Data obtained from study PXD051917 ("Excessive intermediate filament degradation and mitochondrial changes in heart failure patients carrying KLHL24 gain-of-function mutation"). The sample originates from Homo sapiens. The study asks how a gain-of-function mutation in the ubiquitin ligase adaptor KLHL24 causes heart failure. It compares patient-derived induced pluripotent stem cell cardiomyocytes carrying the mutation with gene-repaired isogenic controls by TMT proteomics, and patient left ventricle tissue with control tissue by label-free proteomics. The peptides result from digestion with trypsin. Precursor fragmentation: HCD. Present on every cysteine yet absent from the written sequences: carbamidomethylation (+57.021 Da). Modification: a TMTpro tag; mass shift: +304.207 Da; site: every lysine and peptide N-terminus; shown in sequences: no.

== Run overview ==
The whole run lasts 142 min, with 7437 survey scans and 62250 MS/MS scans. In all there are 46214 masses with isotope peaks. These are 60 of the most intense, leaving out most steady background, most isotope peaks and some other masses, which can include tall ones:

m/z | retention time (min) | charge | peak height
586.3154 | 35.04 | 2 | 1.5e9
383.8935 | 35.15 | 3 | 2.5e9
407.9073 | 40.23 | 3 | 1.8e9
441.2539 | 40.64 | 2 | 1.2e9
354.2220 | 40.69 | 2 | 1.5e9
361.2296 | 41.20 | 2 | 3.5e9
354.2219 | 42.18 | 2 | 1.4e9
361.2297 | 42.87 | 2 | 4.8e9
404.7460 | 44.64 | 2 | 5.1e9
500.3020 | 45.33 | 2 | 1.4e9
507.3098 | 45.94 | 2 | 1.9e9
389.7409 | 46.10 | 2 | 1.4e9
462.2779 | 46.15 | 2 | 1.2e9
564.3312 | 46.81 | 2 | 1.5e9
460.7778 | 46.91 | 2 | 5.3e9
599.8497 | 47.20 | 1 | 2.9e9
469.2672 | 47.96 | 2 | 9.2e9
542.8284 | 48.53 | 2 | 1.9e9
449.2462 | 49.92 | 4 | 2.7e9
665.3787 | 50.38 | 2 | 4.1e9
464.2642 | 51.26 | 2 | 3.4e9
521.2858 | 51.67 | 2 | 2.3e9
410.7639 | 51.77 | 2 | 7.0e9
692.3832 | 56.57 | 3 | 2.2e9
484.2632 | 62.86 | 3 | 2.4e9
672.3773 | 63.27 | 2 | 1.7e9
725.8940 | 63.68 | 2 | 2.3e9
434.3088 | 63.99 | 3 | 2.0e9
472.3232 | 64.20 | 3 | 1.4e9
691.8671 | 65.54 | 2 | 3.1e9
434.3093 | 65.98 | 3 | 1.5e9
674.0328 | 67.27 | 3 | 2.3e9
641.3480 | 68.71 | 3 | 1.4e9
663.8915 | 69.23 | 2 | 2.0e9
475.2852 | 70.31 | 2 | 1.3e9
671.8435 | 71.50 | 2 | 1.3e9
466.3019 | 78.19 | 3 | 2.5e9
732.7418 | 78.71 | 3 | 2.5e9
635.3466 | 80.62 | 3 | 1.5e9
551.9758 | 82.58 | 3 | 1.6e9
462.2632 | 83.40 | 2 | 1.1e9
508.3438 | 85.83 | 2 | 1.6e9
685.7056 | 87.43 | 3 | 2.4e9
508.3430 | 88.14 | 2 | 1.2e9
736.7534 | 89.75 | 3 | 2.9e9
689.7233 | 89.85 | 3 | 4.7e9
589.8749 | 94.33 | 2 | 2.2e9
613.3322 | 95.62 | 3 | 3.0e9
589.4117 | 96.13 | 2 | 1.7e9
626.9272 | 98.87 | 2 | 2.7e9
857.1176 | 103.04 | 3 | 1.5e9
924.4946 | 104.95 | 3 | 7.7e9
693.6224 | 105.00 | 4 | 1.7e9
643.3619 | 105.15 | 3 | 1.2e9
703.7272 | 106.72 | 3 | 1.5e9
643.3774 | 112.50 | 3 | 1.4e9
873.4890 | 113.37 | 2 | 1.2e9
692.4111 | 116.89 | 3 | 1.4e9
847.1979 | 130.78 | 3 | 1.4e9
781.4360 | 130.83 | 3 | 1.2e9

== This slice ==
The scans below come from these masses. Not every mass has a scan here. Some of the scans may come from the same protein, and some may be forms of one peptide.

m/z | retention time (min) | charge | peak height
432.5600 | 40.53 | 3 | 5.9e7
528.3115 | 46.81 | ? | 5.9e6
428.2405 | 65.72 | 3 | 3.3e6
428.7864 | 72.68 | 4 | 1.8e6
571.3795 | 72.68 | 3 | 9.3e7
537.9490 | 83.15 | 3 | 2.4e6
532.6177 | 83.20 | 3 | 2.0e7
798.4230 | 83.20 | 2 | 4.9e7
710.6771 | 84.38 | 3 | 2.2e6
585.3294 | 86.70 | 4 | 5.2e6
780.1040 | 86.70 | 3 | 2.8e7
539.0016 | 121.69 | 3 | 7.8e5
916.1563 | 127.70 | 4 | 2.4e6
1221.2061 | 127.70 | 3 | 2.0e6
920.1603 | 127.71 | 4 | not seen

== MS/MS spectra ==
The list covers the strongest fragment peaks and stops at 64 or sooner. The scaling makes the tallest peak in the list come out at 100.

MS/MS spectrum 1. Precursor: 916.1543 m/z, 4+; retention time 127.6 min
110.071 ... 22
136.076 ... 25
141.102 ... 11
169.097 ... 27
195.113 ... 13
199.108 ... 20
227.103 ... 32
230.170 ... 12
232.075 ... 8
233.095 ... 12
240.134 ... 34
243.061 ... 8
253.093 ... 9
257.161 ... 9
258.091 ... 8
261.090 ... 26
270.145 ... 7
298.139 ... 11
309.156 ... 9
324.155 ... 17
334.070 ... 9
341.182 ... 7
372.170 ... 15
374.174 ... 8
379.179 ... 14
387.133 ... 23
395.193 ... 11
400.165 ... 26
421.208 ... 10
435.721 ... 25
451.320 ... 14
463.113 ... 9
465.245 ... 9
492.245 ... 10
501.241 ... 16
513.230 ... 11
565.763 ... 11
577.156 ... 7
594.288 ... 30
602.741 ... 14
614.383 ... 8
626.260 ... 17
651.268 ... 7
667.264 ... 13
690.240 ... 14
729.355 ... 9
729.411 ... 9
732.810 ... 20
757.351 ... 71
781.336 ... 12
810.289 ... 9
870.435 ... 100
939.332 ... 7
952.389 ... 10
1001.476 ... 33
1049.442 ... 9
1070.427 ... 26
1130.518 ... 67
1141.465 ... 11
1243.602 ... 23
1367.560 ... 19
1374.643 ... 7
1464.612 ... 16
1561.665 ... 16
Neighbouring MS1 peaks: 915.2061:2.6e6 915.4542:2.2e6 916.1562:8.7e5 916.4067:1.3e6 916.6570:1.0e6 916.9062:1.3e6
Peptide matches:
* CEYLMELMTPAACPEPPPEAPTEDDHDEL, probability 99%
What each peak is: 110.07 (imm H), 136.08 (imm Y), 141.10 (PA-CO internal), 169.10 (PA internal), 195.11 (PP internal), 199.11 (TP internal), 227.10 (PE internal), 232.08 (AC internal), 233.10 (MT internal), 240.13 (PAA internal), 253.09 (DH internal), 258.09 (CP internal), 261.09 (ME internal), 270.15 (TPA internal), 298.14 (PEA internal), 324.16 (PEP internal), 341.18 (TPAA internal), 374.17 (LME internal), 387.13 (CPE internal), 395.19 (PPEA internal), 400.17 (PAAC internal), 421.21 (PEPP internal), 465.25 (b1), 492.25 (PPPEA internal), 513.23 (y4), 594.29 (b2), 626.26 (PAACPE internal), 729.36 (a3), 732.81 (y13++), 757.35 (b3), 781.34 (y14++), 870.44 (b4), 1001.48 (b5), 1070.43 (y9), 1130.52 (b6), 1141.47 (y10), 1243.60 (b7), 1367.56 (y12), 1374.64 (b8), 1464.61 (y13), 1561.67 (y14)

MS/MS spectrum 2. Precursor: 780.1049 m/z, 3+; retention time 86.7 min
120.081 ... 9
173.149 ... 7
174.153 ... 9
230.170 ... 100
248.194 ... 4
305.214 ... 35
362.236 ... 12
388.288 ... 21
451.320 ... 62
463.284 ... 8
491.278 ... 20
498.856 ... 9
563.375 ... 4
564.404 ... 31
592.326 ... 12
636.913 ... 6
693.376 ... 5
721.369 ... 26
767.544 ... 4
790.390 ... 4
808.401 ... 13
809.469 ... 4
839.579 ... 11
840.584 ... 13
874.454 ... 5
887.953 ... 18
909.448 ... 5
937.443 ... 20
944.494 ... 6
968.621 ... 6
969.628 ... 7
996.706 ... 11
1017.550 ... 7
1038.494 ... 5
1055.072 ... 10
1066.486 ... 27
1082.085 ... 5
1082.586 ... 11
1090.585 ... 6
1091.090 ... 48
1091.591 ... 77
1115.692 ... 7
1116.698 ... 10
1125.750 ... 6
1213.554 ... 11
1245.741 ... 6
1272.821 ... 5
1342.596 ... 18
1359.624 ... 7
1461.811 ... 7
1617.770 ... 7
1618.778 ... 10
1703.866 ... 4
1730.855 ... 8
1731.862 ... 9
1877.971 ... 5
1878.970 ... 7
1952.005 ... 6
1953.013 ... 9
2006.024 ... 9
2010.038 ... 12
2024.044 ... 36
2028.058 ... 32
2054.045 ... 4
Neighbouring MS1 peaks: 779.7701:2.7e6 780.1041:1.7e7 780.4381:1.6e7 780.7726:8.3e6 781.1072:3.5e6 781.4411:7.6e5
Peptide matches:
* GETESEEFEKLK, probability 99%
What each peak is: 120.08 (imm F), 305.21 (intact tag), 362.24 (b1), 451.32 (y1), 463.28 (a2), 491.28 (b2), 498.86 (y3++), 563.38 (y4++), 564.40 (y2), 592.33 (b3), 636.91 (y5++), 693.38 (a4), 721.37 (b4), 790.39 (b5-H2O), 808.40 (b5), 809.47 (y8++), 887.95 (b10++), 909.45 (a6), 937.44 (b6), 944.49 (b11++), 996.71 (y3), 1038.49 (a7), 1066.49 (b7), 1125.75 (y4), 1213.55 (b8), 1272.82 (y5), 1342.60 (b9)

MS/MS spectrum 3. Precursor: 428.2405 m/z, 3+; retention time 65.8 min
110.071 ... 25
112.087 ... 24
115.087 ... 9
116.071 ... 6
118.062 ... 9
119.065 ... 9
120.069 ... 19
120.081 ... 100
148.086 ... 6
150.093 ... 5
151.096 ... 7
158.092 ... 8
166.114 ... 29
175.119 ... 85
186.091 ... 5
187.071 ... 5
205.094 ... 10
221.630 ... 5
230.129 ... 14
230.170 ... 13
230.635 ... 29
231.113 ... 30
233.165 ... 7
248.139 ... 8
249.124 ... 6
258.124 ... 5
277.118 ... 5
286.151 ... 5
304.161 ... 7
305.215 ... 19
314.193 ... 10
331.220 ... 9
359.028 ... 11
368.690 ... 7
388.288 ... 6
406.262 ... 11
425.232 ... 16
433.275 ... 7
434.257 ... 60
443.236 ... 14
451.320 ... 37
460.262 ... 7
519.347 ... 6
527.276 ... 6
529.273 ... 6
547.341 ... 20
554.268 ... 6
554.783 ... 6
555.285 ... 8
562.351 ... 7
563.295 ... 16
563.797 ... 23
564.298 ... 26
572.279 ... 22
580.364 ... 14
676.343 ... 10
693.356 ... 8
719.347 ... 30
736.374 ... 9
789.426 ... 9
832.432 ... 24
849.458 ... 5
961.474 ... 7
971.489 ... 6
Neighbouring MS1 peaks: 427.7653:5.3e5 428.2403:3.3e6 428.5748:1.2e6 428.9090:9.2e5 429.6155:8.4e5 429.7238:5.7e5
Peptide matches:
* ELFEERR, probability 95%
What each peak is: 112.09 (imm R-NH3), 120.08 (imm F), 158.09 (y1-NH3), 166.11 (y2++), 175.12 (y1), 221.63 (y3-H2O++), 230.64 (y3++), 249.12 (FE-CO internal), 277.12 (FE internal), 286.15 (y4-H2O++), 305.22 (intact tag), 314.19 (y2-NH3), 331.22 (y2), 368.69 (y5++), 406.26 (a1), 425.23 (y6++), 434.26 (b1), 443.24 (y3-NH3), 460.26 (y3), 519.35 (a2), 547.34 (b2), 572.28 (y4-NH3), 719.35 (y5-NH3), 736.37 (y5), 832.43 (y6-NH3), 849.46 (y6)

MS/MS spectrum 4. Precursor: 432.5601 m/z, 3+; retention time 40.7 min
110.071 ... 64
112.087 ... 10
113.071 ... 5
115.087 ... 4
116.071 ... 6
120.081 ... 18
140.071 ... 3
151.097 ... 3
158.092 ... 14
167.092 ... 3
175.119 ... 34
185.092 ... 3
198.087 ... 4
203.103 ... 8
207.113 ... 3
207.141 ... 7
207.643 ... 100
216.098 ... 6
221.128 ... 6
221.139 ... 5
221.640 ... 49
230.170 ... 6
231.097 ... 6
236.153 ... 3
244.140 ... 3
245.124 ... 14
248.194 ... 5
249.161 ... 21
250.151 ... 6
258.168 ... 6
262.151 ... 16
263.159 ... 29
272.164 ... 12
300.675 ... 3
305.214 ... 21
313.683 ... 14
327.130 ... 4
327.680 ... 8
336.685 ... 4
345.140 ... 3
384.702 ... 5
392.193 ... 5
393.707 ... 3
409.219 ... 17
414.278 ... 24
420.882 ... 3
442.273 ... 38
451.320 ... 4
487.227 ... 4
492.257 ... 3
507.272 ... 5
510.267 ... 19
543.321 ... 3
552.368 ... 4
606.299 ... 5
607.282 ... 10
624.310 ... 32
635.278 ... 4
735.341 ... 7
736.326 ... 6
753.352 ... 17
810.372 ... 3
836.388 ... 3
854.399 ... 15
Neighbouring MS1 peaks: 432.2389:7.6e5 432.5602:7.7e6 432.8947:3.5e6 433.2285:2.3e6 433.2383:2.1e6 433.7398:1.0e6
Peptide matches:
* HTENTFSR, probability 99%
What each peak is: 110.07 (imm H), 112.09 (imm R-NH3), 120.08 (imm F), 158.09 (y1-NH3), 175.12 (y1), 198.09 (NT-H2O internal), 203.10 (TE-CO internal), 216.10 (NT internal), 221.64 (b1++), 231.10 (TE internal), 244.14 (y2-H2O), 245.12 (y2-NH3), 262.15 (y2), 263.16 (b2-H2O++), 272.16 (b2++), 305.21 (intact tag), 327.13 (TEN-H2O internal), 327.68 (b3-H2O++), 336.69 (b3++), 345.14 (TEN internal), 384.70 (b4-H2O++), 392.19 (y3-NH3), 393.71 (b4++), 409.22 (y3), 414.28 (a1), 442.27 (b1), 492.26 (y4-H2O), 510.27 (y4), 543.32 (b2), 606.30 (y5-H2O), 607.28 (y5-NH3), 624.31 (y5), 735.34 (y6-H2O), 736.33 (y6-NH3), 753.35 (y6), 836.39 (y7-H2O), 854.40 (y7)

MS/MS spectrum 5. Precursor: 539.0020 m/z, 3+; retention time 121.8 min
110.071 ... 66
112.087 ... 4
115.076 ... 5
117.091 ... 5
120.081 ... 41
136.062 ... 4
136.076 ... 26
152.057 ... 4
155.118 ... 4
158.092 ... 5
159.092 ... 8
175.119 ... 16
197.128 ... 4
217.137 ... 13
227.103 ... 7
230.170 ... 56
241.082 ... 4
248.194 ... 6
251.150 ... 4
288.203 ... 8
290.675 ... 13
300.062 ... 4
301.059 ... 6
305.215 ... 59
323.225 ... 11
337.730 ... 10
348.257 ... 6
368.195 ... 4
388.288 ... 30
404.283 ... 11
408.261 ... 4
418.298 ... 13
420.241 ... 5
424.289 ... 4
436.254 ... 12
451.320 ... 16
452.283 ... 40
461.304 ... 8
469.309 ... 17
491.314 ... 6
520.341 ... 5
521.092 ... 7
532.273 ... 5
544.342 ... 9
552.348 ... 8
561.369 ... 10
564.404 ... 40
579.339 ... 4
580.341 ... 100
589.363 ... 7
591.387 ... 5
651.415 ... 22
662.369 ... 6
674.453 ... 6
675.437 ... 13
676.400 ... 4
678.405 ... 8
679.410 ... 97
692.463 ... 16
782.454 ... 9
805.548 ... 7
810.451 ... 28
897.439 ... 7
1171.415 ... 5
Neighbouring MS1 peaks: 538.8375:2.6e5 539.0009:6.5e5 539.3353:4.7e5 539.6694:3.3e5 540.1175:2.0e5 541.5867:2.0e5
Peptide matches:
* FQVMIQKL, probability 99%
What each peak is: 120.08 (imm F), 305.22 (intact tag), 424.29 (a1), 452.28 (b1), 552.35 (a2), 561.37 (QK internal), 564.40 (y2), 580.34 (b2), 651.42 (a3), 674.45 (y3-H2O), 675.44 (y3-NH3), 679.41 (b3), 692.46 (y3), 782.45 (a4), 805.55 (y4), 810.45 (b4)

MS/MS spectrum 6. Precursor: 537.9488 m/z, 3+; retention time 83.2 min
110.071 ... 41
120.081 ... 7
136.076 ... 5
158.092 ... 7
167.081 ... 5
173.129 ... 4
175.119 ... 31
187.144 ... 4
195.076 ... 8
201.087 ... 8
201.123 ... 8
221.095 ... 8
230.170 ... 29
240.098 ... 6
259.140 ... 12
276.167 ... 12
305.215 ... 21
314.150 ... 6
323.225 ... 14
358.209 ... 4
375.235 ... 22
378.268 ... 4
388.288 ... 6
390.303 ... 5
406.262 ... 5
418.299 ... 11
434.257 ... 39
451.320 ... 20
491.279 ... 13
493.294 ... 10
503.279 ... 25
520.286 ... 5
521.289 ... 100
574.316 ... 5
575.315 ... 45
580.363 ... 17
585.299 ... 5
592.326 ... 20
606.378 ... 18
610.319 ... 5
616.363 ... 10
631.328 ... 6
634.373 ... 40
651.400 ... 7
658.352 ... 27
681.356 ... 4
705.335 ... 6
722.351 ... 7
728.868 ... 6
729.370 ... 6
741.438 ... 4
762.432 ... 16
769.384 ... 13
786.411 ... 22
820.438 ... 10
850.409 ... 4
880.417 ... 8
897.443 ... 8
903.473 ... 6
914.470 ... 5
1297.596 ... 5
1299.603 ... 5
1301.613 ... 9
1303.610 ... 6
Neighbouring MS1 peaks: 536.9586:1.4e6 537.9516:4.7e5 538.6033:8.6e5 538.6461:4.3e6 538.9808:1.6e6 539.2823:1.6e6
Peptide matches:
* ESLQQM(+15.99)AEVTR, probability 99%
What each peak is: 158.09 (y1-NH3), 173.13 (SL-CO internal), 175.12 (y1), 201.09 (AE internal), 201.12 (SL internal), 259.14 (y2-NH3), 276.17 (y2), 305.22 (intact tag), 358.21 (y3-NH3), 375.24 (y3), 406.26 (a1), 434.26 (b1), 493.29 (a2), 503.28 (b2-H2O), 521.29 (b2), 575.32 (y5), 606.38 (a3), 616.36 (b3-H2O), 634.37 (b3), 658.35 (y6-CH4SO), 722.35 (y6), 762.43 (b4), 786.41 (y7-CH4SO), 850.41 (y7), 914.47 (y8-CH4SO)

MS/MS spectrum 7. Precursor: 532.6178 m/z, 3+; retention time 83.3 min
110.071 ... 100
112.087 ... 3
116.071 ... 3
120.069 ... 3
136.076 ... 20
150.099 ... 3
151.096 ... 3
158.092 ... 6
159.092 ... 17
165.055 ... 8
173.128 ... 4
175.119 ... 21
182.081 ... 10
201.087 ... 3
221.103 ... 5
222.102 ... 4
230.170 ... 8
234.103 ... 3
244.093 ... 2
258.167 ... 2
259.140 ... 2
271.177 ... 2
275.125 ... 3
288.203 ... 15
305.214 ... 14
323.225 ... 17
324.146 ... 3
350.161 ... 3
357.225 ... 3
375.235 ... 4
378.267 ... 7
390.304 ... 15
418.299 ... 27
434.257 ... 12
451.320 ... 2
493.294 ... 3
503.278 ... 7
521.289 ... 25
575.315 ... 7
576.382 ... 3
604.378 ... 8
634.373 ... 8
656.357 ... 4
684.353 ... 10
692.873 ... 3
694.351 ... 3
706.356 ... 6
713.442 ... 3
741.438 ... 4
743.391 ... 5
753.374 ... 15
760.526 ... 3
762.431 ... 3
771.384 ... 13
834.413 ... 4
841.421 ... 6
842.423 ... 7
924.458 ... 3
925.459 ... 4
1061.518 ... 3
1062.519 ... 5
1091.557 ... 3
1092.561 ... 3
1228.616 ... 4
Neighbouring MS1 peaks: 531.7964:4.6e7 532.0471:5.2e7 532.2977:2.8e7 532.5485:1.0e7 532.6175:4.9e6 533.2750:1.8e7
Compared with scan 6, the neutral mass is about 15.99 Da lighter. Recurring here: scan 6's b1, b2, b3, b4, y1, y3 and y5. Moved by the same mass: that scan's y6 to 706.36, y7 to 834.41.
Peptide matches:
* ESLQQMAEVTR, probability 99%
What each peak is: 112.09 (imm R-NH3), 158.09 (y1-NH3), 175.12 (y1), 259.14 (y2-NH3), 305.21 (intact tag), 357.23 (y3-H2O), 375.24 (y3), 434.26 (b1), 493.29 (a2), 503.28 (b2-H2O), 521.29 (b2), 575.32 (y5), 634.37 (b3), 706.36 (y6), 762.43 (b4), 834.41 (y7), 1092.56 (b7)

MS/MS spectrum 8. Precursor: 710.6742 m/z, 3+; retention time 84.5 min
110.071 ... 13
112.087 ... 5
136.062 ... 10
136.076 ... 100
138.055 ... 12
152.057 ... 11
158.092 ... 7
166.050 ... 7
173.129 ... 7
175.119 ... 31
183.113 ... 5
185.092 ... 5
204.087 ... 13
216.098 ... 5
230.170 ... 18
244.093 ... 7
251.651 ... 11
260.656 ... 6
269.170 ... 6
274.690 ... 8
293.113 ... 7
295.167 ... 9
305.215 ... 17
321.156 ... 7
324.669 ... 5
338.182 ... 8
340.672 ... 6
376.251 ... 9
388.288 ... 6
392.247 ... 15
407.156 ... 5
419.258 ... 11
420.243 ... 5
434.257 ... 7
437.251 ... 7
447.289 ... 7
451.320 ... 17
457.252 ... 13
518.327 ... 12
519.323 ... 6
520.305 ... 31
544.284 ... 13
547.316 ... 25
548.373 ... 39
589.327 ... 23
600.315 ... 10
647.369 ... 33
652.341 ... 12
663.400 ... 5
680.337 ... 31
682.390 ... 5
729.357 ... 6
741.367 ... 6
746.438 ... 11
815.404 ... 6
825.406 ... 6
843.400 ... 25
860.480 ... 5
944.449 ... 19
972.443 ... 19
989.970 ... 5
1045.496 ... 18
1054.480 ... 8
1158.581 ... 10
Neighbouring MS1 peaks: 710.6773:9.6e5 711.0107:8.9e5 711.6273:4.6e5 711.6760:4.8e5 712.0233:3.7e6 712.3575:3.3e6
Peptide matches:
* SQCYELTTNEYVYR, probability 99%
What each peak is: 112.09 (imm R-NH3), 136.08 (imm Y), 158.09 (y1-NH3), 175.12 (y1), 216.10 (TN internal), 244.09 (NE internal), 293.11 (YE internal), 305.22 (intact tag), 321.16 (y2-NH3), 338.18 (y2), 392.25 (b1), 407.16 (NEY internal), 437.25 (y3), 520.31 (b2), 600.32 (y4), 652.34 (a3), 680.34 (b3), 729.36 (y5), 815.40 (a4), 843.40 (b4), 944.45 (y7), 972.44 (b5), 1045.50 (y8), 1158.58 (y9)

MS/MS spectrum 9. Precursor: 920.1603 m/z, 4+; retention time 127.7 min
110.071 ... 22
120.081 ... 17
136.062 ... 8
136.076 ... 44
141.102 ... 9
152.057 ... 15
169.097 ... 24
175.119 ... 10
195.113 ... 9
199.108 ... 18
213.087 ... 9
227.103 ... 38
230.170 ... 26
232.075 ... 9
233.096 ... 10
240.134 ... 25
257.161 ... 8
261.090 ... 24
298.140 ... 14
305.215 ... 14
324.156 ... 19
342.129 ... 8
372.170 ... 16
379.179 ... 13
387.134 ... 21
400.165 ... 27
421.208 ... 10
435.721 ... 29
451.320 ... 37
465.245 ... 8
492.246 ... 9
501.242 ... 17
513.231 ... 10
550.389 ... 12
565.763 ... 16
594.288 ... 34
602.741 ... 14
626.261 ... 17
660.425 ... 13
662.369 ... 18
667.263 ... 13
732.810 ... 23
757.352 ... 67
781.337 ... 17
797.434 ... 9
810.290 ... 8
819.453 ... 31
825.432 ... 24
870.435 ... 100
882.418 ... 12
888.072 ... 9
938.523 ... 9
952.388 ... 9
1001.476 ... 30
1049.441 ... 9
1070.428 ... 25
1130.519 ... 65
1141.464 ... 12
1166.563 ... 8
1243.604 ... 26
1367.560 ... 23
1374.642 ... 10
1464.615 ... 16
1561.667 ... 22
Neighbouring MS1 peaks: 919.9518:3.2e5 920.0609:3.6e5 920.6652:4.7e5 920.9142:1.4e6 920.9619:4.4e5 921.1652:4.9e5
Compared with scan 1, the neutral mass is about 16.02 Da heavier. The peaks in common include that scan's y4, y9, y10, y12, y13, y13++, y14 and y14++.
Peptide matches:
* CEYLMELM(+15.99)TPAACPEPPPEAPTEDDHDEL, probability 85%
What each peak is: 110.07 (imm H), 136.08 (imm Y), 141.10 (PA-CO internal), 169.10 (PA internal), 195.11 (PP internal), 199.11 (TP internal), 227.10 (PE internal), 232.08 (AC internal), 233.10 (ME-CO internal), 240.13 (PAA internal), 261.09 (ME internal), 298.14 (PEA internal), 305.22 (intact tag), 324.16 (PEP internal), 387.13 (CPE internal), 400.17 (PAAC internal), 421.21 (PEPP internal), 465.25 (b1), 492.25 (PPPEA internal), 513.23 (y4), 594.29 (b2), 626.26 (PAACPE internal), 732.81 (y13++), 757.35 (b3), 781.34 (y14++), 870.44 (b4), 1001.48 (b5), 1070.43 (y9), 1130.52 (b6), 1141.46 (y10), 1243.60 (b7), 1367.56 (y12), 1464.62 (y13), 1561.67 (y14)

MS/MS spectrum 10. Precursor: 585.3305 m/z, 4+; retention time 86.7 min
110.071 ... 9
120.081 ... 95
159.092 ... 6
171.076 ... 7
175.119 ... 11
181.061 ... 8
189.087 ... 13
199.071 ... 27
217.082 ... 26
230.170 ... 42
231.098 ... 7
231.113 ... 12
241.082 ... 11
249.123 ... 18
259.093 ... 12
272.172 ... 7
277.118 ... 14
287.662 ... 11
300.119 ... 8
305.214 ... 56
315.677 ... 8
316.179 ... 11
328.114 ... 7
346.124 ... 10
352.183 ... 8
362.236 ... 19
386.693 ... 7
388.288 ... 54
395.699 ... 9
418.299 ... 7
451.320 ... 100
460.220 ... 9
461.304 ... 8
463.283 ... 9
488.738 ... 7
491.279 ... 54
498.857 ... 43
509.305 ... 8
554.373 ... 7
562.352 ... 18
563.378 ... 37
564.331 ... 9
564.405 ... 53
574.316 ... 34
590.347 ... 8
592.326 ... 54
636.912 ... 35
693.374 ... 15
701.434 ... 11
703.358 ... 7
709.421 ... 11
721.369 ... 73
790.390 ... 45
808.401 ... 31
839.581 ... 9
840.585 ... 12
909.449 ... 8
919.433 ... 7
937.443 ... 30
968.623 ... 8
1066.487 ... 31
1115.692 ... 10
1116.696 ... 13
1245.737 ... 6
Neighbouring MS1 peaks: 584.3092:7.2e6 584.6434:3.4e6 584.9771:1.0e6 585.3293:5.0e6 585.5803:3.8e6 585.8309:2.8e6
The same neutral mass as scan 2, in a different charge state and at about the same time. Shared peaks include scan 2's b5, b6, b7, y1, y2, y3++, y4++ and y5++.
Peptide matches:
* GETESEEFEKLK, probability 99%
What each peak is: 120.08 (imm F), 189.09 (ES-CO internal), 199.07 (ES-H2O internal), 217.08 (ES internal), 231.10 (ET internal), 241.08 (EE-H2O internal), 249.12 (EF-CO internal), 259.09 (EE internal), 277.12 (EF internal), 305.21 (intact tag), 328.11 (ESE-H2O internal), 346.12 (ESE internal), 362.24 (b1), 451.32 (y1), 463.28 (a2), 491.28 (b2), 498.86 (y3++), 554.37 (y4-H2O++), 562.35 (EK internal), 563.38 (y4++), 564.33 (a3), 564.41 (y2), 574.32 (b3-H2O), 592.33 (b3), 636.91 (y5++), 693.37 (a4), 701.43 (y6++), 703.36 (b4-H2O), 709.42 (FEK internal), 721.37 (b4), 790.39 (b5-H2O), 808.40 (b5), 909.45 (a6), 919.43 (b6-H2O), 937.44 (b6), 1066.49 (b7)

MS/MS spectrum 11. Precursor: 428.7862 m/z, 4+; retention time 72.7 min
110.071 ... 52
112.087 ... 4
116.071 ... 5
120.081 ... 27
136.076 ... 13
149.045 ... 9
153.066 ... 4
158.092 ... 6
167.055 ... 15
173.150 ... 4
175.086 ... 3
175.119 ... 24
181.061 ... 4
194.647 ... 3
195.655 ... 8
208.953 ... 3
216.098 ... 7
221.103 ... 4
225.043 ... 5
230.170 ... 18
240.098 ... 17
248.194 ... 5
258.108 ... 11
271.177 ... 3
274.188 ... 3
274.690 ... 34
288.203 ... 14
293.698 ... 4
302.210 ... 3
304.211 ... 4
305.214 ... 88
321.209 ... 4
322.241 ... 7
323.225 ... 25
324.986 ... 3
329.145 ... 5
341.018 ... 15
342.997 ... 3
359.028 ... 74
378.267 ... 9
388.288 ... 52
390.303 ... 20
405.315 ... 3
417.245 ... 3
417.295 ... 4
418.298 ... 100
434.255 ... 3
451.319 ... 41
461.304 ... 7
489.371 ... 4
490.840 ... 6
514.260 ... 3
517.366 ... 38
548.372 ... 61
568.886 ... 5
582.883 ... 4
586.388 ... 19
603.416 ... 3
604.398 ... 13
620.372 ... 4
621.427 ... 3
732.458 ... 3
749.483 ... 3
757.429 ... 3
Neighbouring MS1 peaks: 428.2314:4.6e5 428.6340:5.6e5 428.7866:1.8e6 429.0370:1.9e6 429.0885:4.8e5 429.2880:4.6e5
Peptide matches:
* LVSQKPK, probability 99%
What each peak is: 274.69 (y2++), 305.21 (intact tag), 390.30 (a1), 418.30 (b1), 451.32 (y1), 489.37 (a2), 490.84 (y3++), 517.37 (b2), 548.37 (y2), 582.88 (b5++), 586.39 (b3-H2O), 604.40 (b3), 732.46 (b4)

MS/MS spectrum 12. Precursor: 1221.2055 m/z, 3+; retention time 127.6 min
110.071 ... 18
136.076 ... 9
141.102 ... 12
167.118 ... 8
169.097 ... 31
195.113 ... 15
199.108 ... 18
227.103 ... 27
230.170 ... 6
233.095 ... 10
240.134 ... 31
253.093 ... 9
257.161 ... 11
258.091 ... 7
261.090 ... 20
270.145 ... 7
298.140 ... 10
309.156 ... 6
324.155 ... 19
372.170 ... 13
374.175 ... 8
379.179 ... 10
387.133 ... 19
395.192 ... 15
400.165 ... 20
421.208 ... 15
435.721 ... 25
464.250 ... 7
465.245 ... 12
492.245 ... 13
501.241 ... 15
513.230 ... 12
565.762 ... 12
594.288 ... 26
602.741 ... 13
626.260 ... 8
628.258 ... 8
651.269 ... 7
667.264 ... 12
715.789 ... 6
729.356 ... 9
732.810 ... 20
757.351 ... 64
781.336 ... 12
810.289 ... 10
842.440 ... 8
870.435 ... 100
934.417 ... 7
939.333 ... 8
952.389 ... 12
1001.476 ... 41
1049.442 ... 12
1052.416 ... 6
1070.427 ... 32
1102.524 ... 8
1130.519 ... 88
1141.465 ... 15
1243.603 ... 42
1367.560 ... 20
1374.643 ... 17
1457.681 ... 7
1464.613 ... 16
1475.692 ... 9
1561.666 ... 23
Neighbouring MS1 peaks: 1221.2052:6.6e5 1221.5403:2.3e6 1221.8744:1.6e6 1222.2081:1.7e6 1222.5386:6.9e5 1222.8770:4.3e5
The same neutral mass as scan 1, at another charge and at about the same time. The peaks in common include that scan's y4, y9, y10, y12, y13, y13++, y14 and y14++.
Peptide matches:
* CEYLMELMTPAACPEPPPEAPTEDDHDEL, probability 99%
What each peak is: 110.07 (imm H), 136.08 (imm Y), 141.10 (PA-CO internal), 167.12 (PP-CO internal), 169.10 (PA internal), 195.11 (PP internal), 199.11 (TP internal), 227.10 (PE internal), 233.10 (MT internal), 240.13 (PAA internal), 253.09 (DH internal), 258.09 (CP internal), 261.09 (ME internal), 270.15 (TPA internal), 298.14 (PEA internal), 324.16 (PEP internal), 374.18 (LME internal), 387.13 (CPE internal), 395.19 (PPEA internal), 400.17 (PAAC internal), 421.21 (PEPP internal), 465.25 (b1), 492.25 (PPPEA internal), 513.23 (y4), 594.29 (b2), 626.26 (PAACPE internal), 628.26 (y5), 729.36 (a3), 732.81 (y13++), 757.35 (b3), 781.34 (y14++), 842.44 (a4), 870.44 (b4), 1001.48 (b5), 1052.42 (y9-H2O), 1070.43 (y9), 1102.52 (a6), 1130.52 (b6), 1141.47 (y10), 1243.60 (b7), 1367.56 (y12), 1374.64 (b8), 1457.68 (b9-H2O), 1464.61 (y13), 1475.69 (b9), 1561.67 (y14)

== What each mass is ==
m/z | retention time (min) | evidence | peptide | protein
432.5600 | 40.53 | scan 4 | HTENTFSR | CALD1
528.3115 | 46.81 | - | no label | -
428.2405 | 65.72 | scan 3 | ELFEERR | PNN
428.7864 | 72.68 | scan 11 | LVSQKPK | PRKCSH
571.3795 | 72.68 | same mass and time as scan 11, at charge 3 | LVSQKPK | PRKCSH
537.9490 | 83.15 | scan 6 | ESLQQM(+15.99)AEVTR | PRKCSH
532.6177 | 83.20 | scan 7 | ESLQQMAEVTR | PRKCSH
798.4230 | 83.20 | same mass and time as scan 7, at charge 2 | ESLQQMAEVTR | PRKCSH
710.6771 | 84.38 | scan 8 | SQCYELTTNEYVYR | PRKCSH
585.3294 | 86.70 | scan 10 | GETESEEFEKLK | CALD1
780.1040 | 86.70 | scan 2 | GETESEEFEKLK | CALD1
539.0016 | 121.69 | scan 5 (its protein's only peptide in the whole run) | FQVMIQKL | TRAPPC6B (rests on one peptide)
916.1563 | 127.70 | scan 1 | CEYLMELMTPAACPEPPPEAPTEDDHDEL | PRKCSH
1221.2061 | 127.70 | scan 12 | CEYLMELMTPAACPEPPPEAPTEDDHDEL | PRKCSH
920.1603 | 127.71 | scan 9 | CEYLMELM(+15.99)TPAACPEPPPEAPTEDDHDEL | PRKCSH

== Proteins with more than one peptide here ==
- Scans 1, 6, 7, 8, 9, 11 and 12: 4 peptides of Glucosidase 2 subunit beta (PRKCSH, P14314). These scans cover residues 125-135, 413-426, 432-438 and 500-528 of its 528 residues.
- Scans 2, 4 and 10: 2 peptides of Caldesmon (CALD1, Q05682). These scans cover residues 505-512 and 544-555 of its 793 residues.